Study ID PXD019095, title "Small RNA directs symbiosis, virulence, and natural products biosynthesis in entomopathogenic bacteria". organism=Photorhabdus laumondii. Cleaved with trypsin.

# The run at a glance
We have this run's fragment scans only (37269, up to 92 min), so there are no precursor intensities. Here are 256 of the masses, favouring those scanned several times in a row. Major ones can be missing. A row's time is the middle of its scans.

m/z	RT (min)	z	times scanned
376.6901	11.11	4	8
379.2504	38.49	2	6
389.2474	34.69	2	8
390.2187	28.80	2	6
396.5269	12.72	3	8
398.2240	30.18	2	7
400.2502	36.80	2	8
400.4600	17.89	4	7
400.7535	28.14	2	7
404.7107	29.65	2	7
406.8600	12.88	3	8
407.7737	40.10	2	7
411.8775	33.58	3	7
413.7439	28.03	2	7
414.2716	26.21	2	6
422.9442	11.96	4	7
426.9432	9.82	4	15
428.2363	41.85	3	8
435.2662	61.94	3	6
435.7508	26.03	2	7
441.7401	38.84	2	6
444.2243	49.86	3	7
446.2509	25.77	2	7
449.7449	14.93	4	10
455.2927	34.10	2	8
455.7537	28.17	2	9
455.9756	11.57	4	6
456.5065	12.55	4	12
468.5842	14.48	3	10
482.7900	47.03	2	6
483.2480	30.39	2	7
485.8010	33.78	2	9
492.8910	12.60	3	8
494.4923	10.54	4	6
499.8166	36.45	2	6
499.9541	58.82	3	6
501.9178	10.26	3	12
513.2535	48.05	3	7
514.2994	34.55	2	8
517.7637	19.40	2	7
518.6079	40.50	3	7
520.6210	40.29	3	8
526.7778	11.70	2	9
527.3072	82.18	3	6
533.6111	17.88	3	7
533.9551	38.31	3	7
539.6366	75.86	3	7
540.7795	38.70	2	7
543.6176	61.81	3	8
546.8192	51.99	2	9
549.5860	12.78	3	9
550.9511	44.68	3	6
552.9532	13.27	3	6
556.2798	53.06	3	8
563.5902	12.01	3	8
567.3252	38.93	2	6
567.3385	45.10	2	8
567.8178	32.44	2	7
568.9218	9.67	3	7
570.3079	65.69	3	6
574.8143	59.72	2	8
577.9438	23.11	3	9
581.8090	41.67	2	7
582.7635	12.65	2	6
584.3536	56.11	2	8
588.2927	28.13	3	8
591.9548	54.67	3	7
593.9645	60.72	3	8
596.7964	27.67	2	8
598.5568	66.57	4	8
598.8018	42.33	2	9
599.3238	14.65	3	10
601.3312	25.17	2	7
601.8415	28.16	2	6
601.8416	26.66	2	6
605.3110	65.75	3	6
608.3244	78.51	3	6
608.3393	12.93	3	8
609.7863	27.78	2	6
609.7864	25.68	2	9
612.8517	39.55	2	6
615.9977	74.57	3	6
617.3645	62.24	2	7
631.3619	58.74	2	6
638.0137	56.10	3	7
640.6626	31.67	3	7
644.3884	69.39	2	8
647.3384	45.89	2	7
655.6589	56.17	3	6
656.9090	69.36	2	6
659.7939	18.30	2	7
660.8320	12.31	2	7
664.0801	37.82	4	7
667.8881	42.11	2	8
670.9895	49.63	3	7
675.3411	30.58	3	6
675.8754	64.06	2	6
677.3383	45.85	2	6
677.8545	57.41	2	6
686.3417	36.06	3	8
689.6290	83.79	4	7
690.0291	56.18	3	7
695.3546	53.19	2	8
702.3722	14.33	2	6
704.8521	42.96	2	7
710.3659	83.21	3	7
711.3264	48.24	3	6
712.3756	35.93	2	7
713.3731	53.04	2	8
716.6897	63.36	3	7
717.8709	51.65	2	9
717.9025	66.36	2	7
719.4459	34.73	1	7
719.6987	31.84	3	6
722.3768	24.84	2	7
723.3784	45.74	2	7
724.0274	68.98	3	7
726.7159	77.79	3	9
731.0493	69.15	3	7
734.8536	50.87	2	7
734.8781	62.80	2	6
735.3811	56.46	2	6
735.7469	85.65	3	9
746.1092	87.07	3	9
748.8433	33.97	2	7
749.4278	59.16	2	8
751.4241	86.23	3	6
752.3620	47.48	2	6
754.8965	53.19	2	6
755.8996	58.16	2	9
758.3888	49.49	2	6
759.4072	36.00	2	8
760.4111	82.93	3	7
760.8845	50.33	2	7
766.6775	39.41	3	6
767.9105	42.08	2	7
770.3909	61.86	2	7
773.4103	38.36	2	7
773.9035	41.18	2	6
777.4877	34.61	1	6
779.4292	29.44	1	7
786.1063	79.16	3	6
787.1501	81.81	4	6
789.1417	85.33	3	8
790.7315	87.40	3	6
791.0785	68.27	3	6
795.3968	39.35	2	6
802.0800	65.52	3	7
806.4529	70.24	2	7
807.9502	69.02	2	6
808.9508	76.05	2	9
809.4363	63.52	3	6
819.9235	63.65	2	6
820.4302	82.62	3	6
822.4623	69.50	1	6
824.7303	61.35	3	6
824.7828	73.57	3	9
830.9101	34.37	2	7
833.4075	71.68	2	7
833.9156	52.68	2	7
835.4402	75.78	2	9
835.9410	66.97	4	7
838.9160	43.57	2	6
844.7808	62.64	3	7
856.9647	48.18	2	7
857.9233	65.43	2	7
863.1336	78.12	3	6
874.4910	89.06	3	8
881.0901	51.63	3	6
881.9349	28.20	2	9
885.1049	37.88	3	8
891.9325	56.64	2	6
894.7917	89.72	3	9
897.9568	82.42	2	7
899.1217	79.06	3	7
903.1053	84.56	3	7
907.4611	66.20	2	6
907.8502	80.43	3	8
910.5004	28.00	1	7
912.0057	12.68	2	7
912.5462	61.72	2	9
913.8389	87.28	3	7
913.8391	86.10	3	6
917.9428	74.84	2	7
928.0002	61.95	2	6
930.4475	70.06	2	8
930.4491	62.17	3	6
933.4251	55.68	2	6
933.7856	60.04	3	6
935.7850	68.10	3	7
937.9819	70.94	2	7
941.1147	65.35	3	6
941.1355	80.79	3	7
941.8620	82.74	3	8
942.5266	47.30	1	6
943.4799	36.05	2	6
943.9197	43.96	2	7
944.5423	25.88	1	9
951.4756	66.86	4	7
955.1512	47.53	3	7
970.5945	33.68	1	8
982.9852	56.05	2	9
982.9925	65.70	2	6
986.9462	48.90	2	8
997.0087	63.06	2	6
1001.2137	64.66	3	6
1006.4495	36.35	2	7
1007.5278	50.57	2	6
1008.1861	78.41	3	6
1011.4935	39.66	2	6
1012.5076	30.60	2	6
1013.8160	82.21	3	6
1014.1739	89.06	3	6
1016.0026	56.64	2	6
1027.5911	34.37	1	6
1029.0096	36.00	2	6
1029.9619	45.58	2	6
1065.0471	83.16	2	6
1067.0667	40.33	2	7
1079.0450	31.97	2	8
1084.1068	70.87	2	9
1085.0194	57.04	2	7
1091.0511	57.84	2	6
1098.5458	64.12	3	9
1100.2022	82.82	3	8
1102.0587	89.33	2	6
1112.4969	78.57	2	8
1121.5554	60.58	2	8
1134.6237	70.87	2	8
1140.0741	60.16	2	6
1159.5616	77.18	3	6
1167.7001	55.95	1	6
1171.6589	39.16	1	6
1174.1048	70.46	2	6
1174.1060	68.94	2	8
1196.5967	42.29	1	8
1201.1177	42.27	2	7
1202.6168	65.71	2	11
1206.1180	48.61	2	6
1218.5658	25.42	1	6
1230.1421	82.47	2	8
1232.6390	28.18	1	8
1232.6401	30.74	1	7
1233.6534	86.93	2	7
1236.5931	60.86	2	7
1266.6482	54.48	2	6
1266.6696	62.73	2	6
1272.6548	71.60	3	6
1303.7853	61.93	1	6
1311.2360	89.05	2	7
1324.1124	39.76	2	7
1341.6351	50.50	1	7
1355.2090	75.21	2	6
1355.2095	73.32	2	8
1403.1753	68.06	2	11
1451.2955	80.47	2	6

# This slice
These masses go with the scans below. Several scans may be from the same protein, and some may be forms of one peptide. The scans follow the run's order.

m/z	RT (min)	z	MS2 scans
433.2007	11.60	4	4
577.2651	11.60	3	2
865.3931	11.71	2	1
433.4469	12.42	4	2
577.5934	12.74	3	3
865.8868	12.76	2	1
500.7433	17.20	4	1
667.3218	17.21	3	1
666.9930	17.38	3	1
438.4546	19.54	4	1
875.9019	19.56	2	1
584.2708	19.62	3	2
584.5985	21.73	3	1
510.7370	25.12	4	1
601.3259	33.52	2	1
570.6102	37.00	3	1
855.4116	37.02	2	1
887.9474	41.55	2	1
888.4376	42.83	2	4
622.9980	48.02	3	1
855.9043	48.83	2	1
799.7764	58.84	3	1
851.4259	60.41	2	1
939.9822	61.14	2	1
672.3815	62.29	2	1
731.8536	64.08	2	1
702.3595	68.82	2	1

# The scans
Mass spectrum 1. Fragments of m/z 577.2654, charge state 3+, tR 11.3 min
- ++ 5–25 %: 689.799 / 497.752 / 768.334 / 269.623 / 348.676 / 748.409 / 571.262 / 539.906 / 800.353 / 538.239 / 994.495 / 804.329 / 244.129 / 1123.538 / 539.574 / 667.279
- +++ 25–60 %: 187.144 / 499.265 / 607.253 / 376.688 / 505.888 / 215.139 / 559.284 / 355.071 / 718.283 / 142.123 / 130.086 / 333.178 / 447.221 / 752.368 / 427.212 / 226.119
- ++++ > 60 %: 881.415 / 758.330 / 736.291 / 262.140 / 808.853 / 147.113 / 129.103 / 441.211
Call: LTHREDEIEC[Carbamidomethyl]NADK (confidence 99%)
From: Alkylphosphonate utilization protein (GPY51_00735, A0A6L9JHK0)
Ions assigned: y1 +K 147.113 | y2 +D 262.140 | y3 +A 333.178 | y4 +N 447.221 | y5 +C[Carbamidomethyl] 607.253 | y6 +E 736.291 | y11²⁺ 689.799 | y12²⁺ +H 758.330 | y12³⁺ 505.888 | y13²⁺ +T 808.853 | y13³⁺ 539.574 | b2 +LT 215.139 | b6 752.368 | b6²⁺ 376.688 | b7 +E 881.415 | b7²⁺ 441.211 | b8 +I 994.495 | b8²⁺ 497.752 | b9 +E 1123.538 | y1-H2O 129.103 | y1-NH3 130.086 | y2-H2O 244.129 | y6-H2O 718.283 | a2 187.144 | parent-H2O³⁺ 571.262 | internal-HRED 538.239 | y13³⁺ M+1 539.906

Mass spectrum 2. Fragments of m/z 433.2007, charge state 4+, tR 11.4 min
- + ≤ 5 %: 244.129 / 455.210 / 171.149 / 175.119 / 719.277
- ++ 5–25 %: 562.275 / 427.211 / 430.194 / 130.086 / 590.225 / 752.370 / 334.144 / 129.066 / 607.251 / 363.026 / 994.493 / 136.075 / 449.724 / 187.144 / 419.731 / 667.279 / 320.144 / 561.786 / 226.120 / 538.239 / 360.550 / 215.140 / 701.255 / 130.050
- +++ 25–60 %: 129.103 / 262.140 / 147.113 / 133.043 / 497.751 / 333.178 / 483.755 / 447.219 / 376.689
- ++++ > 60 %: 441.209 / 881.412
The same neutral mass as scan 1, in a different charge state and at about the same time. Shared peaks include scan 1's b7²⁺, b8, b8²⁺, y1, y2, y3, y4 and y5.
Call: LTHREDEIEC[Carbamidomethyl]NADK (confidence 99%)
From: Alkylphosphonate utilization protein (GPY51_00735, A0A6L9JHK0)
Ions assigned: y1 +K 147.113 | y2 +D 262.140 | y3 +A 333.178 | y4 +N 447.219 | y5 +C[Carbamidomethyl] 607.251 | b2 +LT 215.140 | b6 752.370 | b6²⁺ 376.689 | b7 +E 881.412 | b7²⁺ 441.209 | b8 +I 994.493 | b8²⁺ 497.751 | b9²⁺ +E 562.275 | y1-H2O 129.103 | y1-NH3 130.086 | y2-H2O 244.129 | y4-NH3 430.194 | y5-NH3 590.225 | a2 187.144 | internal-HRED 538.239 | imm. C(cam) 133.043

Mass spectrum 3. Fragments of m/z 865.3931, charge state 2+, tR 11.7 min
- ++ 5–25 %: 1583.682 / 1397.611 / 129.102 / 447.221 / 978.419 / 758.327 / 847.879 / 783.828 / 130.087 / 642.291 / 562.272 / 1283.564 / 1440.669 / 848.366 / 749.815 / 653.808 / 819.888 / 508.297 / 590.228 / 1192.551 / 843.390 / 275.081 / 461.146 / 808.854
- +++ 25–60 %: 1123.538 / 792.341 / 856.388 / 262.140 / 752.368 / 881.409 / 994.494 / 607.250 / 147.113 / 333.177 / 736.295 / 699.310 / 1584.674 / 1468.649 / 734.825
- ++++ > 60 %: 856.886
The same neutral mass as scan 2, in a different charge state and at about the same time. Shared peaks include scan 2's b7, b8, b9²⁺, y1, y2, y3, y4 and y5.
Call: LTHREDEIEC[Carbamidomethyl]NADK (confidence 99%)
From: Alkylphosphonate utilization protein (GPY51_00735, A0A6L9JHK0)
Ions assigned: y1 +K 147.113 | y2 +D 262.140 | y3 +A 333.177 | y4 +N 447.221 | y5 +C[Carbamidomethyl] 607.250 | y6 +E 736.295 | y8 +EI 978.419 | y12²⁺ 758.327 | y13²⁺ +T 808.854 | b4 508.297 | b6 +ED 752.368 | b7 +E 881.409 | b8 +I 994.494 | b9 +E 1123.538 | b9²⁺ 562.272 | b10 +C[Carbamidomethyl] 1283.564 | b10²⁺ 642.291 | b11 +N 1397.611 | b11²⁺ 699.310 | b12 +A 1468.649 | b12²⁺ 734.825 | b13 +D 1583.682 | b13²⁺ 792.341 | y1-H2O 129.102 | y1-NH3 130.087 | y5-NH3 590.228 | y12-NH3²⁺ 749.815 | b13-NH3²⁺ 783.828 | a12 1440.669 | parent-H2O²⁺ 856.388 | parent-NH3²⁺ 856.886 | internal-C[Carbamidomethyl]N 275.081 | internal-C[Carbamidomethyl]NAD 461.146 | b13 M+1 1584.674

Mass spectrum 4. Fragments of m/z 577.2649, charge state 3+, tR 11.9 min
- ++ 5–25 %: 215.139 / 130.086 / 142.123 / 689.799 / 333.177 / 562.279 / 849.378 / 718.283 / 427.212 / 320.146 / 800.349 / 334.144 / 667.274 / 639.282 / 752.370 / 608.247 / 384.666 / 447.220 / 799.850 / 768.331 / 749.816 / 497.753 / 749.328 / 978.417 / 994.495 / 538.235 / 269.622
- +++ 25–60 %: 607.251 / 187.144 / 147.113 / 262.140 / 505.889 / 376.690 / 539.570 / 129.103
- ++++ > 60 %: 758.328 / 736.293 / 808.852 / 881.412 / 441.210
Same neutral mass as scan 2, at another charge and at about the same time. Recurring here: that scan's b8, b8²⁺, b9²⁺, y1, y2, y3, y4 and y5.
Call: LTHREDEIEC[Carbamidomethyl]NADK (confidence 99%)
From: Alkylphosphonate utilization protein (GPY51_00735, A0A6L9JHK0)
Ions assigned: y1 +K 147.113 | y2 +D 262.140 | y3 +A 333.177 | y4 +N 447.220 | y5 +C[Carbamidomethyl] 607.251 | y6 +E 736.293 | y7 +I 849.378 | y8 +E 978.417 | y11²⁺ +RED 689.799 | y12²⁺ +H 758.328 | y12³⁺ 505.889 | y13²⁺ +T 808.852 | y13³⁺ 539.570 | b2 +LT 215.139 | b6 752.370 | b6²⁺ 376.690 | b7 +E 881.412 | b7²⁺ 441.210 | b8 +I 994.495 | b8²⁺ 497.753 | b9²⁺ +E 562.279 | y1-H2O 129.103 | y1-NH3 130.086 | y6-H2O 718.283 | y12-H2O²⁺ 749.328 | y12-NH3²⁺ 749.816 | y13-H2O²⁺ 799.850 | a2 187.144 | internal-HRED 538.235 | y5 M+1 608.247 | y13-H2O²⁺ M+1 800.349

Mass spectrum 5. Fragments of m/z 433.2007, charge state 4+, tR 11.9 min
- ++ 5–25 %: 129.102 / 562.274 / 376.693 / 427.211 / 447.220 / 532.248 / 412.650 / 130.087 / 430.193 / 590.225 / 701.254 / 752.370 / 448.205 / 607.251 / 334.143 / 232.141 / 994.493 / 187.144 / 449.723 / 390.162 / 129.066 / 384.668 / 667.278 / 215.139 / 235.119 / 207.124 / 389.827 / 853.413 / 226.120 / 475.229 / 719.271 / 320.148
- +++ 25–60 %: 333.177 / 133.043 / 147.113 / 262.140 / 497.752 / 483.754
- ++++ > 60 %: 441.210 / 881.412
Same precursor as scan 2. Recurring here: scan 2's b8, b8²⁺, b9²⁺, y1, y2, y3, y4 and y5.
Call: LTHREDEIEC[Carbamidomethyl]NADK (confidence 99%)
From: Alkylphosphonate utilization protein (GPY51_00735, A0A6L9JHK0)
Ions assigned: y1 +K 147.113 | y2 +D 262.140 | y3 +A 333.177 | y4 +N 447.220 | y5 +C[Carbamidomethyl] 607.251 | b2 +LT 215.139 | b6 752.370 | b7 +E 881.412 | b7²⁺ 441.210 | b8 +I 994.493 | b8²⁺ 497.752 | b9²⁺ +E 562.274 | y1-H2O 129.102 | y1-NH3 130.087 | y4-NH3 430.193 | y5-NH3 590.225 | y6-NH3 719.271 | a2 187.144 | a7 853.413 | imm. C(cam) 133.043

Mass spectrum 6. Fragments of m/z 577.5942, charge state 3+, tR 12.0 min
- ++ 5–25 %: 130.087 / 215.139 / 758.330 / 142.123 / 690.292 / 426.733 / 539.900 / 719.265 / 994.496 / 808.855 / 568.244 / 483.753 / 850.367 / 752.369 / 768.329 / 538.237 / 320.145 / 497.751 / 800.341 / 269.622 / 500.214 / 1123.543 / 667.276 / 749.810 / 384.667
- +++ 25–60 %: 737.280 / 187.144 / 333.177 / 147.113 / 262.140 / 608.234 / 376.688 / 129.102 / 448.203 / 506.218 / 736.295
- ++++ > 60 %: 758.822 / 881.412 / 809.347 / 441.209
Relative to scan 1, the neutral mass is about 0.99 Da heavier. Shared peaks include that scan's b7, b7²⁺, b8, b8²⁺, b9, y1, y2 and y3. Moved by the same mass, divided by the ion's charge: scan 1's y4 to 448.203, y5 to 608.234, y6 to 737.280, y11²⁺ to 690.292, y12²⁺ to 758.822.
Call: LTHREDEIEC[Carbamidomethyl]N[Deamidated]ADK (confidence 99%)
From: Alkylphosphonate utilization protein (GPY51_00735, A0A6L9JHK0)
Ions assigned: y1 +K 147.113 | y2 +D 262.140 | y3 +A 333.177 | y4 +N[Deamidated] 448.203 | y5 +C[Carbamidomethyl] 608.234 | y6 +E 737.280 | y7 +I 850.367 | y11²⁺ 690.292 | y12²⁺ +H 758.822 | y12³⁺ 506.218 | y13²⁺ +T 809.347 | y13³⁺ 539.900 | b2 +LT 215.139 | b6 752.369 | b6²⁺ 376.688 | b7 +E 881.412 | b7²⁺ 441.209 | b8 +I 994.496 | b8²⁺ 497.751 | b9 +E 1123.543 | y1-H2O 129.102 | y1-NH3 130.087 | y6-H2O 719.265 | y12-H2O²⁺ 749.810 | y13-H2O²⁺ 800.341 | a2 187.144 | internal-HRED 538.237

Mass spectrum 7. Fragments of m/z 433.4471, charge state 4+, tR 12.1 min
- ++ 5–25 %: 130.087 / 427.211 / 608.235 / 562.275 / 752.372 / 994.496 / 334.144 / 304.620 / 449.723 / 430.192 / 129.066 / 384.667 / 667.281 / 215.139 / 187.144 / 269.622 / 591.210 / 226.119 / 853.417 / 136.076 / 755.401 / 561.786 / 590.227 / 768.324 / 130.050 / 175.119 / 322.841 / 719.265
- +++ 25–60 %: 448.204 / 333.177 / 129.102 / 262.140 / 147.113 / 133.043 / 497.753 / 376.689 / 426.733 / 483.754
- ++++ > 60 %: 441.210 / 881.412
Call: LTHREDEIEC[Carbamidomethyl]N[Deamidated]ADK (confidence 40%) or none of these (confidence 60%)
From: Alkylphosphonate utilization protein (GPY51_00735, A0A6L9JHK0), if the peptide is right
Ions assigned: y1 +K 147.113 | y2 +D 262.140 | y3 +A 333.177 | y4 +N[Deamidated] 448.204 | y5 +C[Carbamidomethyl] 608.235 | y5²⁺ 304.620 | b2 +LT 215.139 | b6 752.372 | b6²⁺ 376.689 | b7 +E 881.412 | b7²⁺ 441.210 | b8 +I 994.496 | b8²⁺ 497.753 | b9²⁺ +E 562.275 | y1-H2O 129.102 | y1-NH3 130.087 | y4-H2O 430.192 | y5-H2O 590.227 | y5-NH3 591.210 | y6-H2O 719.265 | a2 187.144 | a7 853.417 | imm. C(cam) 133.043

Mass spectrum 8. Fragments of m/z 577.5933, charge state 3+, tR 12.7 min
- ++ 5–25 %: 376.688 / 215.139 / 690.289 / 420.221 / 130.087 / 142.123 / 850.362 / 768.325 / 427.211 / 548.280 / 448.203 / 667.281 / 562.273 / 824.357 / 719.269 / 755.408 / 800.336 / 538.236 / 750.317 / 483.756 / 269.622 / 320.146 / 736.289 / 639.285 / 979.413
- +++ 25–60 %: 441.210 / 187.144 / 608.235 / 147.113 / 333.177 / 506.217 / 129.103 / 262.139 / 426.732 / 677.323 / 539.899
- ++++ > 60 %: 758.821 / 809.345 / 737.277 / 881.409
Same precursor as scan 6. The peaks in common include scan 6's y5, y6, y7, y11²⁺, y12²⁺, y12³⁺, y13²⁺ and y13³⁺.
Call: LTHREDEIEC[Carbamidomethyl]N[Deamidated]ADK (confidence 99%)
From: Alkylphosphonate utilization protein (GPY51_00735, A0A6L9JHK0)
Ions assigned: y1 +K 147.113 | y2 +D 262.139 | y3 +A 333.177 | y4 +N[Deamidated] 448.203 | y5 +C[Carbamidomethyl] 608.235 | y6 +E 737.277 | y7 +I 850.362 | y8 +E 979.413 | y11²⁺ +RED 690.289 | y12²⁺ +H 758.821 | y12³⁺ 506.217 | y13²⁺ +T 809.345 | y13³⁺ 539.899 | b2 +LT 215.139 | b6²⁺ 376.688 | b7 +E 881.409 | b7²⁺ 441.210 | b9²⁺ +IE 562.273 | y1-H2O 129.103 | y1-NH3 130.087 | y6-H2O 719.269 | y13-H2O²⁺ 800.336 | a2 187.144 | internal-HRED 538.236

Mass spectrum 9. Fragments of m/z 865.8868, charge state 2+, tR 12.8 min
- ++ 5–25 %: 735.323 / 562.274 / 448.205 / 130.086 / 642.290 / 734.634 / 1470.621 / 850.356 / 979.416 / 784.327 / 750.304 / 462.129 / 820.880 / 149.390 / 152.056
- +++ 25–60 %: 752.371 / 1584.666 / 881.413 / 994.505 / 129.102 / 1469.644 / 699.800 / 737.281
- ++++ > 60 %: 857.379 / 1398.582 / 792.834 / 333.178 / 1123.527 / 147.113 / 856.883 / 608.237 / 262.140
Same neutral mass as scan 8, in a different charge state and at about the same time. Recurring here: scan 8's y1, y2, y3, y4, y5, y6, y7 and y8.
Call: LTHREDEIEC[Carbamidomethyl]N[Deamidated]ADK (confidence 99%)
From: Alkylphosphonate utilization protein (GPY51_00735, A0A6L9JHK0)
Ions assigned: y1 +K 147.113 | y2 +D 262.140 | y3 +A 333.178 | y4 +N[Deamidated] 448.205 | y5 +C[Carbamidomethyl] 608.237 | y6 +E 737.281 | y7 +I 850.356 | y8 +E 979.416 | b6 752.371 | b7 +E 881.413 | b8 +I 994.505 | b9²⁺ +E 562.274 | b10²⁺ +C[Carbamidomethyl] 642.290 | b11²⁺ +N[Deamidated] 699.800 | b12 +A 1469.644 | b12²⁺ 735.323 | b13 +D 1584.666 | b13²⁺ 792.834 | y1-H2O 129.102 | y1-NH3 130.086 | y12-NH3²⁺ 750.304 | b13-NH3²⁺ 784.327 | parent-H2O²⁺ 856.883 | parent-NH3²⁺ 857.379 | internal-C[Carbamidomethyl]N[Deamidated]AD 462.129

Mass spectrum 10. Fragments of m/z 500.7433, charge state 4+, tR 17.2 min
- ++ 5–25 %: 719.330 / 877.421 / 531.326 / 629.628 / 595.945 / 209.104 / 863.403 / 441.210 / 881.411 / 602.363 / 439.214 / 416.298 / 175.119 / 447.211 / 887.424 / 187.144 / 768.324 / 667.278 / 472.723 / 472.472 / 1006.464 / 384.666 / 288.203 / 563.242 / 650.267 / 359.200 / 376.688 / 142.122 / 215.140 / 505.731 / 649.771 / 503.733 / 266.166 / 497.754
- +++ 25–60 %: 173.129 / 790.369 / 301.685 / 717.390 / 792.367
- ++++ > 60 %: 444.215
Relative to scan 6, the neutral mass is about 269.18 Da heavier. The peaks in common include scan 6's b2, b6²⁺, b7, b7²⁺ and b8²⁺. Moved by the same mass: scan 6's y1 to 416.298 (y3 here), y2 to 531.326 (y4 here), y3 to 602.363 (y5 here), y4 to 717.390 (y6 here), y5 to 877.421 (y7 here).
Call: LTHREDEIEC[Carbamidomethyl]N[Deamidated]ADKIR (confidence 99%)
From: Alkylphosphonate utilization protein (GPY51_00735, A0A6L9JHK0)
Ions assigned: y1 +R 175.119 | y2 +I 288.203 | y3 +K 416.298 | y4 +D 531.326 | y4²⁺ 266.166 | y5 +A 602.363 | y5²⁺ 301.685 | y6 +N[Deamidated] 717.390 | y6²⁺ 359.200 | y7 +C[Carbamidomethyl] 877.421 | y7²⁺ 439.214 | y8 +E 1006.464 | y8²⁺ 503.733 | y14³⁺ 595.945 | y14⁴⁺ 447.211 | y15³⁺ +T 629.628 | y15⁴⁺ 472.472 | b2 +LT 215.140 | b6²⁺ 376.688 | b7 +E 881.411 | b7²⁺ 441.210 | b8²⁺ +I 497.754 | b7-H2O 863.403 | a2 187.144 | y15⁴⁺ M+1 472.723

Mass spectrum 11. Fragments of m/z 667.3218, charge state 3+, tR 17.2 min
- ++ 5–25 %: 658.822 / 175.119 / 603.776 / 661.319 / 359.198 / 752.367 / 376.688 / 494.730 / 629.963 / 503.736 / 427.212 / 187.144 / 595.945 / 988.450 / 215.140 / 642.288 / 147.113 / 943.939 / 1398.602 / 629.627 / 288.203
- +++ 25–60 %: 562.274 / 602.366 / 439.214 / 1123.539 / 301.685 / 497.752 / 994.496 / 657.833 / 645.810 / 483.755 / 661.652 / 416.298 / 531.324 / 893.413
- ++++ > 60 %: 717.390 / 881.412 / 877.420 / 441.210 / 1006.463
The same neutral mass as scan 10, in a different charge state and at about the same time. Shared peaks include that scan's y6, y6²⁺, y7, y7²⁺, y8, y8²⁺, y14³⁺ and y15³⁺.
Call: LTHREDEIEC[Carbamidomethyl]N[Deamidated]ADKIR (confidence 99%)
From: Alkylphosphonate utilization protein (GPY51_00735, A0A6L9JHK0)
Ions assigned: y1 +R 175.119 | y2 +I 288.203 | y3 +K 416.298 | y4 +D 531.324 | y5 +A 602.366 | y5²⁺ 301.685 | y6 +N[Deamidated] 717.390 | y6²⁺ 359.198 | y7 +C[Carbamidomethyl] 877.420 | y7²⁺ 439.214 | y8 +E 1006.463 | y8²⁺ 503.736 | y14²⁺ 893.413 | y14³⁺ 595.945 | y15²⁺ +T 943.939 | y15³⁺ 629.627 | b2 +LT 215.140 | b6 752.367 | b6²⁺ 376.688 | b7 +E 881.412 | b7²⁺ 441.210 | b8 +I 994.496 | b8²⁺ 497.752 | b9 +E 1123.539 | b9²⁺ 562.274 | b10²⁺ +C[Carbamidomethyl] 642.288 | b11 +N[Deamidated] 1398.602 | y8-H2O 988.450 | y8-H2O²⁺ 494.730 | a2 187.144 | parent-H2O³⁺ 661.319 | parent-NH3³⁺ 661.652 | y15³⁺ M+1 629.963

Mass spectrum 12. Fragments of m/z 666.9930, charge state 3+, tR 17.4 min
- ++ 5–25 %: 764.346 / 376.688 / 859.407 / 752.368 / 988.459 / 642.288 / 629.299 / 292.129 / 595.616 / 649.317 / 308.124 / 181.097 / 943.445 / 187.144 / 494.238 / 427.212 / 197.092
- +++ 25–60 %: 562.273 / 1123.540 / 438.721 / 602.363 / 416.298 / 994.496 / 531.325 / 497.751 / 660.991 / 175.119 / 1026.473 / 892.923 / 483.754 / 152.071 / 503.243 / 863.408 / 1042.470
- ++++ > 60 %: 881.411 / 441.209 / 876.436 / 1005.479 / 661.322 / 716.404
Compared with scan 11, the neutral mass is about 0.99 Da lighter. Recurring here: that scan's b8²⁺, b9, b9²⁺, b10²⁺, y1, y3, y4 and y5. Shifted by that mass, divided by the ion's charge: scan 11's y6 to 716.404, y7 to 876.436, y7²⁺ to 438.721, y8 to 1005.479, y8²⁺ to 503.243.
Call: LTHREDEIEC[Carbamidomethyl]NADKIR (confidence 99%)
From: Alkylphosphonate utilization protein (GPY51_00735, A0A6L9JHK0)
Ions assigned: y1 +R 175.119 | y3 +KI 416.298 | y4 +D 531.325 | y5 +A 602.363 | y6 +N 716.404 | y7 +C[Carbamidomethyl] 876.436 | y7²⁺ 438.721 | y8 +E 1005.479 | y8²⁺ 503.243 | y14²⁺ 892.923 | y14³⁺ 595.616 | y15²⁺ +T 943.445 | y15³⁺ 629.299 | b6 752.368 | b6²⁺ 376.688 | b7 +E 881.411 | b7²⁺ 441.209 | b8 +I 994.496 | b8²⁺ 497.751 | b9 +E 1123.540 | b9²⁺ 562.273 | b10²⁺ +C[Carbamidomethyl] 642.288 | y7-NH3 859.407 | y8-NH3 988.459 | y8-H2O²⁺ 494.238 | b7-H2O 863.408 | a2 187.144 | parent-H2O³⁺ 660.991 | parent-NH3³⁺ 661.322

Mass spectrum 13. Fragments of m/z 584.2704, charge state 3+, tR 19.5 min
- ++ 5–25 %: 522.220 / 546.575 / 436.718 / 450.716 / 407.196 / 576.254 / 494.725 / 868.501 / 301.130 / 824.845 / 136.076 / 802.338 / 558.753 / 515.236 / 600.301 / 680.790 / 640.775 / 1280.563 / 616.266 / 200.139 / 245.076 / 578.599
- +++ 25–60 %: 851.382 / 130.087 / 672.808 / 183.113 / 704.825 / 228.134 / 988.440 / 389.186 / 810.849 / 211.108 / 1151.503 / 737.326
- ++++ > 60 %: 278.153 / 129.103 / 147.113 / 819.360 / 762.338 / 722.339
Call: LNDKEYHESIDEMK (confidence 99%)
From: Bacterioferritin (GPY51_20890, A0A6L9JWA3)
Ions assigned: y1 +K 147.113 | y2 +M 278.153 | y3 +E 407.196 | y4 +D 522.220 | y6 +SI 722.339 | y7 +E 851.382 | y8 +H 988.440 | y8²⁺ 494.725 | y9 +Y 1151.503 | y9²⁺ 576.254 | y10²⁺ +E 640.775 | y11²⁺ +K 704.825 | y12²⁺ +D 762.338 | y13²⁺ +N 819.360 | y13³⁺ 546.575 | b2 +LN 228.134 | b5 +DKE 600.301 | b7²⁺ +YH 450.716 | b8²⁺ +E 515.236 | b9²⁺ +S 558.753 | b11²⁺ +ID 672.808 | b12²⁺ +E 737.326 | y1-H2O 129.103 | y1-NH3 130.087 | y3-H2O 389.186 | y13-NH3²⁺ 810.849 | b2-NH3 211.108 | a2 200.139 | parent-NH3³⁺ 578.599 | internal-DE 245.076 | internal-YH 301.130 | imm. Y 136.076

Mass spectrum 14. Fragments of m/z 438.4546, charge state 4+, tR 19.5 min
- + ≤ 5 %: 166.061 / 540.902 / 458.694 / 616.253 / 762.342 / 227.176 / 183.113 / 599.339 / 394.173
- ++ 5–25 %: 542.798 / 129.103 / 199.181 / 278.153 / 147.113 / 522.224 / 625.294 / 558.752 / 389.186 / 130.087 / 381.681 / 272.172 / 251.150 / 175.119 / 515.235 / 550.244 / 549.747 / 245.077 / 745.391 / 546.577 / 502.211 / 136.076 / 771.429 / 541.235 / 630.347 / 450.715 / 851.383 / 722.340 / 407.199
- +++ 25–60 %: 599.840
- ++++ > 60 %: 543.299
The same neutral mass as scan 13, in a different charge state and at about the same time. Shared peaks include that scan's y1, y2, y3, y4, y6, y7, y12²⁺ and y13³⁺.
Call: LNDKEYHESIDEMK (confidence 99%)
From: Bacterioferritin (GPY51_20890, A0A6L9JWA3)
Ions assigned: y1 +K 147.113 | y2 +M 278.153 | y3 +E 407.199 | y4 +D 522.224 | y6 +SI 722.340 | y7 +E 851.383 | y12²⁺ 762.342 | y13³⁺ +N 546.577 | b7²⁺ 450.715 | b8²⁺ +E 515.235 | b9²⁺ +S 558.752 | y1-H2O 129.103 | y1-NH3 130.087 | y3-H2O 389.186 | b9-H2O²⁺ 549.747 | b9-NH3²⁺ 550.244 | imm. Y 136.076

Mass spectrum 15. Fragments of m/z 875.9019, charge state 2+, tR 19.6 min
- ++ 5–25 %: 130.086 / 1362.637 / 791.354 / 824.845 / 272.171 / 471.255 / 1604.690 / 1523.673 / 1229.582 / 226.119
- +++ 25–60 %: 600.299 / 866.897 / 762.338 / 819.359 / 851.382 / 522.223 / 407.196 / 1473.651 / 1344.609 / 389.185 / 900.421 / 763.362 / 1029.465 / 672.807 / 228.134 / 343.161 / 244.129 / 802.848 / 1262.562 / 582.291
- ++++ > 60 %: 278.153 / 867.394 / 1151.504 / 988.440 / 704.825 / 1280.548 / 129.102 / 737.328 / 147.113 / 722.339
The same neutral mass as scan 14, at another charge and at about the same time. Shared peaks include scan 14's y1, y2, y3, y4, y6, y7 and y12²⁺.
Call: LNDKEYHESIDEMK (confidence 99%)
From: Bacterioferritin (GPY51_20890, A0A6L9JWA3)
Ions assigned: y1 +K 147.113 | y2 +M 278.153 | y3 +E 407.196 | y4 +D 522.223 | y6 +SI 722.339 | y7 +E 851.382 | y8 +H 988.440 | y9 +Y 1151.504 | y10 +E 1280.548 | y11²⁺ +K 704.825 | y12 +D 1523.673 | y12²⁺ 762.338 | y13²⁺ +N 819.359 | b2 +LN 228.134 | b3 +D 343.161 | b4 +K 471.255 | b5 +E 600.299 | b6 +Y 763.362 | b7 +H 900.421 | b8 +E 1029.465 | b10 +SI 1229.582 | b11 +D 1344.609 | b11²⁺ 672.807 | b12 +E 1473.651 | b12²⁺ 737.328 | b13 +M 1604.690 | b13²⁺ 802.848 | y1-H2O 129.102 | y1-NH3 130.086 | y3-H2O 389.185 | b5-H2O 582.291 | parent-H2O²⁺ 866.897 | parent-NH3²⁺ 867.394 | internal-DK 244.129

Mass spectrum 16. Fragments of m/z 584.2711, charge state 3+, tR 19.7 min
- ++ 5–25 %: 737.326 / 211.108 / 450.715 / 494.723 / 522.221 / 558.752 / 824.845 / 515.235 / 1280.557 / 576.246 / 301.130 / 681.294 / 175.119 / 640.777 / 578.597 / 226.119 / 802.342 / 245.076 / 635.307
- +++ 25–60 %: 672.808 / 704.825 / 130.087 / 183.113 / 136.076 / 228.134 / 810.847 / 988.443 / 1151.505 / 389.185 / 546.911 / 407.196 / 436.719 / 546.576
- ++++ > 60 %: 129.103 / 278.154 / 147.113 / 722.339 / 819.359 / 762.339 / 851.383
The same precursor as scan 13 and at about the same time. Recurring here: that scan's y8, y8²⁺, y9, y10²⁺, y11²⁺, y12²⁺, y13²⁺ and y13³⁺.
Call: LNDKEYHESIDEMK (confidence 99%)
From: Bacterioferritin (GPY51_20890, A0A6L9JWA3)
Ions assigned: y1 +K 147.113 | y2 +M 278.154 | y3 +E 407.196 | y4 +D 522.221 | y5 +I 635.307 | y6 +S 722.339 | y7 +E 851.383 | y8 +H 988.443 | y8²⁺ 494.723 | y9 +Y 1151.505 | y10 +E 1280.557 | y10²⁺ 640.777 | y11²⁺ +K 704.825 | y12²⁺ +D 762.339 | y13²⁺ +N 819.359 | y13³⁺ 546.576 | b2 +LN 228.134 | b7²⁺ 450.715 | b8²⁺ +E 515.235 | b9²⁺ +S 558.752 | b11²⁺ +ID 672.808 | b12²⁺ +E 737.326 | y1-H2O 129.103 | y1-NH3 130.087 | y3-H2O 389.185 | y13-NH3²⁺ 810.847 | b2-NH3 211.108 | parent-NH3³⁺ 578.597 | internal-DE 245.076 | internal-YH 301.130 | imm. Y 136.076 | y13³⁺ M+1 546.911

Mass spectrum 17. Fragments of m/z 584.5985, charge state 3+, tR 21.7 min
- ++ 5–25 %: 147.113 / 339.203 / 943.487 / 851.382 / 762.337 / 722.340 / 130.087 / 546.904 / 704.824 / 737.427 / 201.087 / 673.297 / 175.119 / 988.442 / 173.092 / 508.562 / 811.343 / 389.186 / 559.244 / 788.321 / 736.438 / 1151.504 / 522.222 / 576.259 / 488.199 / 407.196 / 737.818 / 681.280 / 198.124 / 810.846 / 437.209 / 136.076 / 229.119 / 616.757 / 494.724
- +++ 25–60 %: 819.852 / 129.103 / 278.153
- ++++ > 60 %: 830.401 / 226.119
Against scan 16, this peptide measures about 0.98 Da heavier. Recurring here: scan 16's y4, y6, y7, y8, y8²⁺, y9, y11²⁺ and y12²⁺. Shifted by that mass, divided by the ion's charge: that scan's b2 to 229.119, b9²⁺ to 559.244, b11²⁺ to 673.297, b12²⁺ to 737.818, y13²⁺ to 819.852.
Call: LN[Deamidated]DKEYHESIDEMK (confidence 99%)
From: Bacterioferritin (GPY51_20890, A0A6L9JWA3)
Ions assigned: y1 +K 147.113 | y2 +M 278.153 | y3 +E 407.196 | y4 +D 522.222 | y6 +SI 722.340 | y7 +E 851.382 | y8 +H 988.442 | y8²⁺ 494.724 | y9 +Y 1151.504 | y9²⁺ 576.259 | y11²⁺ +KE 704.824 | y12²⁺ +D 762.337 | y12³⁺ 508.562 | y13²⁺ +N[Deamidated] 819.852 | y13³⁺ 546.904 | b2 +LN[Deamidated] 229.119 | b9²⁺ 559.244 | b11²⁺ +ID 673.297 | b12²⁺ +E 737.818 | y1-H2O 129.103 | y1-NH3 130.087 | y3-H2O 389.186 | y13-H2O²⁺ 810.846 | y13-NH3²⁺ 811.343 | internal-N[Deamidated]DKE 488.199 | imm. Y 136.076

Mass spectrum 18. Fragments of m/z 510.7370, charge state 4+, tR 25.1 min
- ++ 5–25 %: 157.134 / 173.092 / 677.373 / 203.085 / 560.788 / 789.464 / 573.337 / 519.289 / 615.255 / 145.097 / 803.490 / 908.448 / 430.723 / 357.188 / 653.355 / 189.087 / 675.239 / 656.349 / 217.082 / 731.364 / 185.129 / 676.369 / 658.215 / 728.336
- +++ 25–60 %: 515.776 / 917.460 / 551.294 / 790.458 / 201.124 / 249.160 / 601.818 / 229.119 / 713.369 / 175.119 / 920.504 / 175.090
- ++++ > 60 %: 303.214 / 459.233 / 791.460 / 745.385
Call: unassigned

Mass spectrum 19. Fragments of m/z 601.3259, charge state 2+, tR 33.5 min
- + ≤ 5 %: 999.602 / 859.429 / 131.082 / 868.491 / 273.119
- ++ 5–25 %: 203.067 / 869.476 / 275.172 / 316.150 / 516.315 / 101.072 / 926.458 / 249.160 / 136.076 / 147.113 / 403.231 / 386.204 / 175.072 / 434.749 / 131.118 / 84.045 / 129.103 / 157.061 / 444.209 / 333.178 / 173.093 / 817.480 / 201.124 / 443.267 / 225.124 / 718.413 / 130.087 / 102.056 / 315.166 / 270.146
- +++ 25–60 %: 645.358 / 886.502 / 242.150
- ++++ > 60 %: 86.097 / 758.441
Call: SDLQLELQGAK (confidence 99%)
From: Bacterioferritin (GPY51_20890, A0A6L9JWA3)
Ions assigned: y1 +K 147.113 | y3 +GA 275.172 | y4 +Q 403.231 | y5 +L 516.315 | y6 +E 645.358 | y7 +L 758.441 | y8 +Q 886.502 | b2 +SD 203.067 | b3 +L 316.150 | b4 +Q 444.209 | y1-H2O 129.103 | y1-NH3 130.087 | y2-NH3 201.124 | y4-NH3 386.204 | y8-H2O 868.491 | y8-NH3 869.476 | y8-H2O²⁺ 434.749 | a2 175.072 | internal-LQ 242.150 | imm. E-H2O 84.045 | imm. L/I 86.097 | imm. Q 101.072 | imm. E 102.056

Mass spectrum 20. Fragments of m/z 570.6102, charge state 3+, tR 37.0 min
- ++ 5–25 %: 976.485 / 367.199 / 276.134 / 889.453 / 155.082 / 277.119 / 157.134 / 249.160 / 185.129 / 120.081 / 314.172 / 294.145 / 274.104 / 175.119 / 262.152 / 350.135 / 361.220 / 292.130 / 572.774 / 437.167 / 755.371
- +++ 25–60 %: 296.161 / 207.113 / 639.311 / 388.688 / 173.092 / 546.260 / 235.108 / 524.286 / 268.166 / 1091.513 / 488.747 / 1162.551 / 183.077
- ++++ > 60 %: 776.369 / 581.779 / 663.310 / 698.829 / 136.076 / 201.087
Call: EAIAYADSIHDYVSR (confidence 99%)
From: Bacterioferritin (GPY51_20890, A0A6L9JWA3)
Ions assigned: y1 +R 175.119 | y2 +S 262.152 | y3 +V 361.220 | y4 +Y 524.286 | y5 +D 639.311 | y6 +H 776.369 | y6²⁺ 388.688 | y7 +I 889.453 | y8 +S 976.485 | y8²⁺ 488.747 | y9 +D 1091.513 | y9²⁺ 546.260 | y10 +A 1162.551 | y10²⁺ 581.779 | y11²⁺ +Y 663.310 | y12²⁺ +A 698.829 | y13²⁺ +I 755.371 | b2 +EA 201.087 | b3 +I 314.172 | y10-H2O²⁺ 572.774 | b2-H2O 183.077 | b3-H2O 296.161 | b4-H2O 367.199 | a2 173.092 | internal-AI-CO 157.134 | internal-AI 185.129 | internal-AY-CO 207.113 | internal-AY 235.108 | internal-ADS 274.104 | internal-YAD 350.135 | internal-YADS 437.167 | imm. Y 136.076

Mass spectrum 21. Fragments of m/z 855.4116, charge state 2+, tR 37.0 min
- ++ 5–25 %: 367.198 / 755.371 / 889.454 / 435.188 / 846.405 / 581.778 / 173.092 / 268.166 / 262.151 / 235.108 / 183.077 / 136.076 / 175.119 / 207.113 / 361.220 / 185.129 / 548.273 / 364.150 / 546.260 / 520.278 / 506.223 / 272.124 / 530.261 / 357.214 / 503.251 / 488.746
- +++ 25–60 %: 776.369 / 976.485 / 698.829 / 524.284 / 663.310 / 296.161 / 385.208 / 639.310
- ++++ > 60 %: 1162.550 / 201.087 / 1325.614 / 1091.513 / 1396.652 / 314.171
Same neutral mass as scan 20, at another charge and at about the same time. Recurring here: that scan's y8²⁺, y9, y9²⁺, y10, y10²⁺, y11²⁺, y12²⁺ and y13²⁺.
Call: EAIAYADSIHDYVSR (confidence 99%)
From: Bacterioferritin (GPY51_20890, A0A6L9JWA3)
Ions assigned: y1 +R 175.119 | y2 +S 262.151 | y3 +V 361.220 | y4 +Y 524.284 | y5 +D 639.310 | y6 +H 776.369 | y7 +I 889.454 | y8 +S 976.485 | y8²⁺ 488.746 | y9 +D 1091.513 | y9²⁺ 546.260 | y10 +A 1162.550 | y10²⁺ 581.778 | y11 +Y 1325.614 | y11²⁺ 663.310 | y12 +A 1396.652 | y12²⁺ 698.829 | y13²⁺ +I 755.371 | b2 +EA 201.087 | b3 +I 314.171 | b4 +A 385.208 | b5 +Y 548.273 | b2-H2O 183.077 | b3-H2O 296.161 | b4-H2O 367.198 | b5-H2O 530.261 | a2 173.092 | a4 357.214 | a5 520.278 | parent-H2O²⁺ 846.405 | internal-AI 185.129 | internal-AY-CO 207.113 | internal-AY 235.108 | imm. Y 136.076

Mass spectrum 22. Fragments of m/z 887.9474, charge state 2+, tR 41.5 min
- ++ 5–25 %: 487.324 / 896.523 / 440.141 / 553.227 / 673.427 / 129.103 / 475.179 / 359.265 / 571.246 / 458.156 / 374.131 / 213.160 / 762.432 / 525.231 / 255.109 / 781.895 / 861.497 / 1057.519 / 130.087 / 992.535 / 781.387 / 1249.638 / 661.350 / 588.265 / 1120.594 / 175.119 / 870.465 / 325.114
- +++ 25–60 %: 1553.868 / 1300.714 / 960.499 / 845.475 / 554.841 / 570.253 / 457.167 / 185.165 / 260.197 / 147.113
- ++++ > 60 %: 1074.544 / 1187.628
Call: DSNGTLLNDGDSVQVIK (confidence 99%)
From: Alkylphosphonate utilization protein (GPY51_00735, A0A6L9JHK0)
Ions assigned: y1 +K 147.113 | y2 +I 260.197 | y3 +V 359.265 | y4 +Q 487.324 | y6 +SV 673.427 | y8 +GD 845.475 | y9 +D 960.499 | y10 +N 1074.544 | y11 +L 1187.628 | y12 +L 1300.714 | b4 374.131 | b5 +T 475.179 | b6 +L 588.265 | y1-H2O 129.103 | y1-NH3 130.087 | y10-NH3 1057.519 | b5-H2O 457.167 | b5-NH3 458.156 | b6-H2O 570.253 | internal-VI-CO 185.165 | internal-VI 213.160

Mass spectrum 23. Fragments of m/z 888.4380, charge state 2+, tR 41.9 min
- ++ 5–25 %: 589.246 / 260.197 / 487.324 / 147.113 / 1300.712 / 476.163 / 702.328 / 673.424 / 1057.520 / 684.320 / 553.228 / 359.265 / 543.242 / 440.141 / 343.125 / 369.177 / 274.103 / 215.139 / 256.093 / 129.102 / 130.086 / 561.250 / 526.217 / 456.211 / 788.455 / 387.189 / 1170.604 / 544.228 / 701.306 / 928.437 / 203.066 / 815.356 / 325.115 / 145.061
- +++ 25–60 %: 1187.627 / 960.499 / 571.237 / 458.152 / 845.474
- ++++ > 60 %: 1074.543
Against scan 22, this peptide measures about 0.98 Da heavier. The peaks in common include that scan's y3, y4, y6, y8, y9, y10, y11 and y12. Shifted by that mass: that scan's b5 to 476.163, b6 to 589.246.
Call: DSN[Deamidated]GTLLNDGDSVQVIK (confidence 95%)
From: Alkylphosphonate utilization protein (GPY51_00735, A0A6L9JHK0)
Ions assigned: y1 +K 147.113 | y2 +I 260.197 | y3 +V 359.265 | y4 +Q 487.324 | y6 +SV 673.424 | y7 +D 788.455 | y8 +G 845.474 | y9 +D 960.499 | y10 +N 1074.543 | y11 +L 1187.627 | y12 +L 1300.712 | b2 +DS 203.066 | b5 +N[Deamidated]GT 476.163 | b6 +L 589.246 | b7 +L 702.328 | y1-H2O 129.102 | y1-NH3 130.086 | y10-NH3 1057.520 | y11-NH3 1170.604 | b5-H2O 458.152 | b6-H2O 571.237 | b7-H2O 684.320 | a6 561.250 | internal-TL 215.139 | internal-N[Deamidated]GT-H2O 256.093 | internal-N[Deamidated]GT 274.103 | internal-N[Deamidated]GTL 387.189

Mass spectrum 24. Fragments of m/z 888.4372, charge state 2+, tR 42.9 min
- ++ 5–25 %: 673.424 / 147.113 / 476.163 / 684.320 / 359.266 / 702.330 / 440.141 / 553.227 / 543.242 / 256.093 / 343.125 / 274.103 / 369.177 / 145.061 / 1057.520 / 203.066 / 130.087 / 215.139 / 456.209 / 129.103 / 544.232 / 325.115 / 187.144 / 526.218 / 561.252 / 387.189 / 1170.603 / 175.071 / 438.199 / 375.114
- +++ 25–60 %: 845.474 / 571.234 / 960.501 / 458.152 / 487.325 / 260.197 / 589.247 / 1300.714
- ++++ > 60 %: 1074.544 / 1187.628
The same precursor as scan 23. The peaks in common include that scan's y3, y4, y6, y8, y9, y10, y11 and y12.
Call: DSN[Deamidated]GTLLNDGDSVQVIK (confidence 98%)
From: Alkylphosphonate utilization protein (GPY51_00735, A0A6L9JHK0)
Ions assigned: y1 +K 147.113 | y2 +I 260.197 | y3 +V 359.266 | y4 +Q 487.325 | y6 +SV 673.424 | y8 +GD 845.474 | y9 +D 960.501 | y10 +N 1074.544 | y11 +L 1187.628 | y12 +L 1300.714 | b2 +DS 203.066 | b4 +N[Deamidated]G 375.114 | b5 +T 476.163 | b6 +L 589.247 | b7 +L 702.330 | y1-H2O 129.103 | y1-NH3 130.087 | y10-NH3 1057.520 | y11-NH3 1170.603 | b5-H2O 458.152 | b6-H2O 571.234 | b7-H2O 684.320 | a2 175.071 | a6 561.252 | internal-TL-CO 187.144 | internal-TL 215.139 | internal-N[Deamidated]GT-H2O 256.093 | internal-N[Deamidated]GT 274.103 | internal-N[Deamidated]GTL 387.189

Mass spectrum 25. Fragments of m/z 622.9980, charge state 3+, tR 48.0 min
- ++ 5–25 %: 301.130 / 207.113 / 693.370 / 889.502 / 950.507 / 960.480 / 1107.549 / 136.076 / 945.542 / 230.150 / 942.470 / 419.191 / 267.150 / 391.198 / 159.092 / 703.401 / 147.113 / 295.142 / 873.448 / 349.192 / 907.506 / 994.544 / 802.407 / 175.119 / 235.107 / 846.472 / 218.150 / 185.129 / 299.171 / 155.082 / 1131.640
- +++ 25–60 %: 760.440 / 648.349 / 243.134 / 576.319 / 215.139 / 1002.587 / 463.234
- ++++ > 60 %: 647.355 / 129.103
Call: TKPTGYPGASFIALNMAK (confidence 99%)
From: Pyocin immunity protein (GPY51_13250, A0A6L9JKQ1)
Ions assigned: y1 +K 147.113 | y2 +A 218.150 | y3 +M 349.192 | y4 +N 463.234 | y5 +L 576.319 | y6 +A 647.355 | y7 +I 760.440 | y8 +F 907.506 | y9 +S 994.544 | b2 +TK 230.150 | b8 802.407 | b9 +A 873.448 | b10 +S 960.480 | b11 +F 1107.549 | y1-H2O 129.103 | b10-H2O 942.470 | internal-PG 155.082 | internal-IA 185.129 | internal-SF-CO 207.113 | internal-SF 235.107 | internal-ALN 299.171 | internal-PTGY 419.191 | imm. Y 136.076 | y6 M+1 648.349

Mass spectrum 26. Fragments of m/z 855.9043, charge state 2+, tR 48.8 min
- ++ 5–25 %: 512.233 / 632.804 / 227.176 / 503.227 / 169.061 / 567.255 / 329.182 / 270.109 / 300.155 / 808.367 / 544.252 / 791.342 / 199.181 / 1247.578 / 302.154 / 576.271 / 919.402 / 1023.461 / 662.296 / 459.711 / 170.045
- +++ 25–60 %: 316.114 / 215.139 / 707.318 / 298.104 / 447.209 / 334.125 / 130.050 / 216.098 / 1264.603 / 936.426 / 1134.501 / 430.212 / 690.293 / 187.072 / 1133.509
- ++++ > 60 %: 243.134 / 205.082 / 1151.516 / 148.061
Call: MGIQNYTQSQILEGE (confidence 98%)
From: Bacterioferritin (GPY51_20890, A0A6L9JWA3)
Ions assigned: y1 +E 148.061 | y2 +G 205.082 | y3 +E 334.125 | y4 +L 447.209 | b3 +MGI 302.154 | b4 +Q 430.212 | b5 +N 544.252 | b6 +Y 707.318 | b7 +T 808.367 | b8 +Q 936.426 | b9 +S 1023.461 | b10 +Q 1151.516 | b11 +I 1264.603 | y1-H2O 130.050 | y2-H2O 187.072 | y3-H2O 316.114 | b6-NH3 690.293 | b7-NH3 791.342 | b8-NH3 919.402 | b10-H2O 1133.509 | b11-NH3 1247.578 | internal-IL-CO 199.181 | internal-LE-CO 215.139 | internal-QS 216.098 | internal-IL 227.176 | internal-LE 243.134 | internal-LEG 300.155 | internal-SQI 329.182 | b10-H2O M+1 1134.501

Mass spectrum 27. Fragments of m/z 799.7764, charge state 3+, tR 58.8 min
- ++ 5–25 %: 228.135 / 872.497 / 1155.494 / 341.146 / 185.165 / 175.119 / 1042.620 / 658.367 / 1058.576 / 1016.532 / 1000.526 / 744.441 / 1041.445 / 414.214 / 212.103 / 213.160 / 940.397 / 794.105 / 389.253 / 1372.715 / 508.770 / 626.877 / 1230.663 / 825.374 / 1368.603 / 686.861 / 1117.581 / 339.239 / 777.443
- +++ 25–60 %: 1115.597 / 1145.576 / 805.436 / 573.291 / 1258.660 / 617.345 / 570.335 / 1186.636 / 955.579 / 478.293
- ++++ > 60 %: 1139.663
Call: RPLYQFPNELPSPLKPLMTR (confidence 90%)
From: Pyocin immunity protein (GPY51_13250, A0A6L9JKQ1)
Ions assigned: y1 +R 175.119 | y5 617.345 | y8 +PLK 955.579 | y8²⁺ 478.293 | y10 +PS 1139.663 | y10²⁺ 570.335 | y11²⁺ +L 626.877 | b5 658.367 | b6 +F 805.436 | b8 +PN 1016.532 | b8²⁺ 508.770 | b9 +E 1145.576 | b9²⁺ 573.291 | b10 +L 1258.660 | a6 777.443 | a9 1117.581 | a10 1230.663 | parent-NH3³⁺ 794.105 | internal-PN 212.103 | internal-PLK 339.239 | internal-PNE 341.146
Probably co-isolated: LNWAGWQNQITLR/2 at m/z 800.42, with b2 228.135 | y3 389.253 | b3 414.214 | y6 744.441 | y7 872.497 | y8 1058.576 | y9 1115.597 | y10 1186.636 | y11 1372.715

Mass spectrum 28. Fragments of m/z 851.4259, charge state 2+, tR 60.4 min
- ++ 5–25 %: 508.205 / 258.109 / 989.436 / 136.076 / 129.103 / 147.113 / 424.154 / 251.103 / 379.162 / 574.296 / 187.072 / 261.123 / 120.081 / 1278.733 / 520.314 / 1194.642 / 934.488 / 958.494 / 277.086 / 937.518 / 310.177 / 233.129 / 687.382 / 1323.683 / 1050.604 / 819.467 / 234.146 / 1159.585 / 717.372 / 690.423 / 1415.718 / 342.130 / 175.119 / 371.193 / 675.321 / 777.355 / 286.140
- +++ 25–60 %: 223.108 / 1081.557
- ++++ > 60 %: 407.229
Call: SYQEIFDEGLIPYK (confidence 99%)
From: Pyocin immunity protein (GPY51_13250, A0A6L9JKQ1)
Ions assigned: y1 +K 147.113 | y2 +Y 310.177 | y3 +P 407.229 | y4 +I 520.314 | y6 +GL 690.423 | y7 +E 819.467 | y8 +D 934.488 | y9 +F 1081.557 | y10 +I 1194.642 | y11 +E 1323.683 | b2 +SY 251.103 | b3 +Q 379.162 | b4 +E 508.205 | y1-H2O 129.103 | y12-H2O²⁺ 717.372 | a2 223.108 | internal-EG 187.072 | internal-PY-CO 233.129 | internal-QE 258.109 | internal-PY 261.123 | internal-QEI 371.193 | imm. F 120.081 | imm. Y 136.076

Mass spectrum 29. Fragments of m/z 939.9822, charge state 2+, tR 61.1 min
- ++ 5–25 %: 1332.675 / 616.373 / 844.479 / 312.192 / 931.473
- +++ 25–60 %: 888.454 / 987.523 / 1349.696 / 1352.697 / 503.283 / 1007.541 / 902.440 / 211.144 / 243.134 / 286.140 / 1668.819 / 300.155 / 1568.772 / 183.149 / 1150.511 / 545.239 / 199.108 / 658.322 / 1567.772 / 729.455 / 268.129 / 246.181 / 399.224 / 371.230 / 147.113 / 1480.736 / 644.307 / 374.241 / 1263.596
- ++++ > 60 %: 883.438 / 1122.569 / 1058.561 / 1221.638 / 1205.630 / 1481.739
Call: IPTSMQVDYDLLEQVK (confidence 99%)
From: Pyocin immunity protein (GPY51_13250, A0A6L9JKQ1)
Ions assigned: y1 +K 147.113 | y2 +V 246.181 | y3 +Q 374.241 | y4 +E 503.283 | y5 +L 616.373 | y6 +L 729.455 | y7 +D 844.479 | y8 +Y 1007.541 | y9 +D 1122.569 | y10 +V 1221.638 | y11 +Q 1349.696 | y12 +M 1480.736 | y13 +S 1567.772 | y14 +T 1668.819 | y15²⁺ +P 883.438 | b2 +IP 211.144 | b3 +T 312.192 | b4 +S 399.224 | b6 +MQ 658.322 | b10 1150.511 | b11 +L 1263.596 | y11-NH3 1332.675 | a2 183.149 | a4 371.230 | parent-NH3²⁺ 931.473 | internal-PT 199.108 | internal-PTS-H2O 268.129 | internal-PTS 286.140 | internal-PTSMQ 545.239 | internal-PTSMQV 644.307 | y13 M+1 1568.772
Probably co-isolated: IEGVEFFAVNTDAQALR/2 at m/z 940.48, with b2 243.134 | b3 300.155 | y8 888.454 | y9 987.523 | y10 1058.561 | y11 1205.630 | y12 1352.697 | y13 1481.739

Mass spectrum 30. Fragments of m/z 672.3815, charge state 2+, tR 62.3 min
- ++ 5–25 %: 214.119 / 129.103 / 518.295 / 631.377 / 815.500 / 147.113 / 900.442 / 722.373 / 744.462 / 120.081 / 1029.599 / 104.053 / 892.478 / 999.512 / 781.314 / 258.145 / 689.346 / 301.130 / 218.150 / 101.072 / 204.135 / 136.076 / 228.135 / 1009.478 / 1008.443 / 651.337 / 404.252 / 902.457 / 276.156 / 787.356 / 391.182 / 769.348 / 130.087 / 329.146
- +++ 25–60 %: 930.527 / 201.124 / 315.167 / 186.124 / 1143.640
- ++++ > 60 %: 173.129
Call: TVNVDALINSLGK (confidence 99%)
From: Pyocin immunity protein (GPY51_13250, A0A6L9JKQ1)
Ions assigned: y1 +K 147.113 | y2 +G 204.135 | y4 +SL 404.252 | y5 +N 518.295 | y6 +I 631.377 | y7 +L 744.462 | y8 +A 815.500 | y9 +D 930.527 | y10 +V 1029.599 | y11 +N 1143.640 | b2 +TV 201.124 | b3 +N 315.167 | y1-H2O 129.103 | y1-NH3 130.087 | y2-H2O 186.124 | a2 173.129 | internal-VN 214.119 | internal-IN 228.135 | internal-SLG 258.145 | internal-NVD 329.146

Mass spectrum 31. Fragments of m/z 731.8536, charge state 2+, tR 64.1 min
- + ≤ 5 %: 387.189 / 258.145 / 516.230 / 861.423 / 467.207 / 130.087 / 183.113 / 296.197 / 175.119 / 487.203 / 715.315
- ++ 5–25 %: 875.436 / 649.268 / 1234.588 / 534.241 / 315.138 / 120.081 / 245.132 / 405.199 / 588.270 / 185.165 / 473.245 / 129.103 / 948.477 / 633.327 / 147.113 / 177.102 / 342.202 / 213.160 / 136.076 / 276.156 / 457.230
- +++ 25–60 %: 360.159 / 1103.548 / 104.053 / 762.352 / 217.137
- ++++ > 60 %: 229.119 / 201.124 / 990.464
Call: DLMIDILDEEEK (confidence 99%)
From: Bacterioferritin (GPY51_20890, A0A6L9JWA3)
Ions assigned: y1 +K 147.113 | y2 +E 276.156 | y3 +E 405.199 | y4 +E 534.241 | y5 +D 649.268 | y6 +L 762.352 | y7 +I 875.436 | y8 +D 990.464 | y9 +I 1103.548 | y10 +M 1234.588 | b2 +DL 229.119 | b3 +M 360.159 | b4 +I 473.245 | b5 +D 588.270 | y1-H2O 129.103 | y1-NH3 130.087 | y2-H2O 258.145 | y3-H2O 387.189 | y4-H2O 516.230 | a2 201.124 | internal-LM-CO 217.137 | internal-LM 245.132 | internal-IDI 342.202 | internal-DILD 457.230 | internal-LDEE 487.203 | imm. M 104.053

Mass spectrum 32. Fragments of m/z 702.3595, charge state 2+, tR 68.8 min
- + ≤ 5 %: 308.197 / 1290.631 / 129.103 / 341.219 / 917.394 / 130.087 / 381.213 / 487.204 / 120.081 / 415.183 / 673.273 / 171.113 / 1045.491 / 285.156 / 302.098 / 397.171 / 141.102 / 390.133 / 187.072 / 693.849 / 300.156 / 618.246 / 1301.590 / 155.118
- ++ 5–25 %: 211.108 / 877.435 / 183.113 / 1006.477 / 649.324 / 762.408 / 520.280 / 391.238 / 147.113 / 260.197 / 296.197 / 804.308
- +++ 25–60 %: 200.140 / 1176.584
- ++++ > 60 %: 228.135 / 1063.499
Call: LNIGEDIEEMLK (confidence 99%)
From: Bacterioferritin (GPY51_20890, A0A6L9JWA3)
Ions assigned: y1 +K 147.113 | y2 +L 260.197 | y3 +M 391.238 | y4 +E 520.280 | y5 +E 649.324 | y6 +I 762.408 | y7 +D 877.435 | y8 +E 1006.477 | y9 +G 1063.499 | y10 +I 1176.584 | y11 +N 1290.631 | b2 +LN 228.135 | b3 +I 341.219 | y1-H2O 129.103 | y1-NH3 130.087 | y9-H2O 1045.491 | b2-NH3 211.108 | b4-NH3 381.213 | a2 200.140 | parent-NH3²⁺ 693.849 | internal-IG 171.113 | internal-GE 187.072 | internal-NIG 285.156 | internal-IGE 300.156 | internal-GED 302.098 | internal-EEM 390.133 | internal-IGED 415.183 | internal-EDIE 487.204

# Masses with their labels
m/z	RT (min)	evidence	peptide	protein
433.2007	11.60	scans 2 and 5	LTHREDEIEC[Carbamidomethyl]NADK	Alkylphosphonate utilization protein (A0A6L9JHK0)
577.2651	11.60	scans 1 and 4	LTHREDEIEC[Carbamidomethyl]NADK	Alkylphosphonate utilization protein (A0A6L9JHK0)
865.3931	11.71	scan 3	LTHREDEIEC[Carbamidomethyl]NADK	Alkylphosphonate utilization protein (A0A6L9JHK0)
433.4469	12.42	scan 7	LTHREDEIEC[Carbamidomethyl]N[Deamidated]ADK (only a guess)	Alkylphosphonate utilization protein (A0A6L9JHK0), if the peptide is right
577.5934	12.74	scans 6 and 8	LTHREDEIEC[Carbamidomethyl]N[Deamidated]ADK	Alkylphosphonate utilization protein (A0A6L9JHK0)
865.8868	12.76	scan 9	LTHREDEIEC[Carbamidomethyl]N[Deamidated]ADK	Alkylphosphonate utilization protein (A0A6L9JHK0)
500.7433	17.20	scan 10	LTHREDEIEC[Carbamidomethyl]N[Deamidated]ADKIR	Alkylphosphonate utilization protein (A0A6L9JHK0)
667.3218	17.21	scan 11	LTHREDEIEC[Carbamidomethyl]N[Deamidated]ADKIR	Alkylphosphonate utilization protein (A0A6L9JHK0)
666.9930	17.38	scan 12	LTHREDEIEC[Carbamidomethyl]NADKIR	Alkylphosphonate utilization protein (A0A6L9JHK0)
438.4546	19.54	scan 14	LNDKEYHESIDEMK	Bacterioferritin (A0A6L9JWA3)
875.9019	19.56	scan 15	LNDKEYHESIDEMK	Bacterioferritin (A0A6L9JWA3)
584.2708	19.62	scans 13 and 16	LNDKEYHESIDEMK	Bacterioferritin (A0A6L9JWA3)
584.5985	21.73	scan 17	LN[Deamidated]DKEYHESIDEMK	Bacterioferritin (A0A6L9JWA3)
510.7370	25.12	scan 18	not assigned	-
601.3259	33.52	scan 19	SDLQLELQGAK	Bacterioferritin (A0A6L9JWA3)
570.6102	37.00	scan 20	EAIAYADSIHDYVSR	Bacterioferritin (A0A6L9JWA3)
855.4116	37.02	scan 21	EAIAYADSIHDYVSR	Bacterioferritin (A0A6L9JWA3)
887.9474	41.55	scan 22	DSNGTLLNDGDSVQVIK	Alkylphosphonate utilization protein (A0A6L9JHK0)
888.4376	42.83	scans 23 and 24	DSN[Deamidated]GTLLNDGDSVQVIK	Alkylphosphonate utilization protein (A0A6L9JHK0)
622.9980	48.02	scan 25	TKPTGYPGASFIALNMAK	Pyocin immunity protein (A0A6L9JKQ1)
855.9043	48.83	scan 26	MGIQNYTQSQILEGE	Bacterioferritin (A0A6L9JWA3)
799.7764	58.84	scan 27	RPLYQFPNELPSPLKPLMTR	Pyocin immunity protein (A0A6L9JKQ1)
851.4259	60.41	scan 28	SYQEIFDEGLIPYK	Pyocin immunity protein (A0A6L9JKQ1)
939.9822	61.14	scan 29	IPTSMQVDYDLLEQVK	Pyocin immunity protein (A0A6L9JKQ1)
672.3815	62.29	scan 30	TVNVDALINSLGK	Pyocin immunity protein (A0A6L9JKQ1)
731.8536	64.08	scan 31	DLMIDILDEEEK	Bacterioferritin (A0A6L9JWA3)
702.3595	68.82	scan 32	LNIGEDIEEMLK	Bacterioferritin (A0A6L9JWA3)

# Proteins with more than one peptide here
- Scans 1, 2, 3, 4, 5, 6, 8, 9, 10, 11, 12, 22, 23 and 24: 3 peptides of Alkylphosphonate utilization protein (GPY51_00735, A0A6L9JHK0). These scans cover residues 7-23 and 45-60 of its 73 residues. Scan 7 may belong here too.
- Scans 13, 14, 15, 16, 17, 19, 20, 21, 26, 31 and 32: 6 peptides of Bacterioferritin (GPY51_20890, A0A6L9JWA3). These scans cover residues 40-53, 77-99, 103-129 and 144-158 of its 158 residues.
- Scans 25, 27, 28, 29 and 30: 5 peptides of Pyocin immunity protein (GPY51_13250, A0A6L9JKQ1). These scans cover residues 2-46, 72-91 and 128-143 of its 155 residues.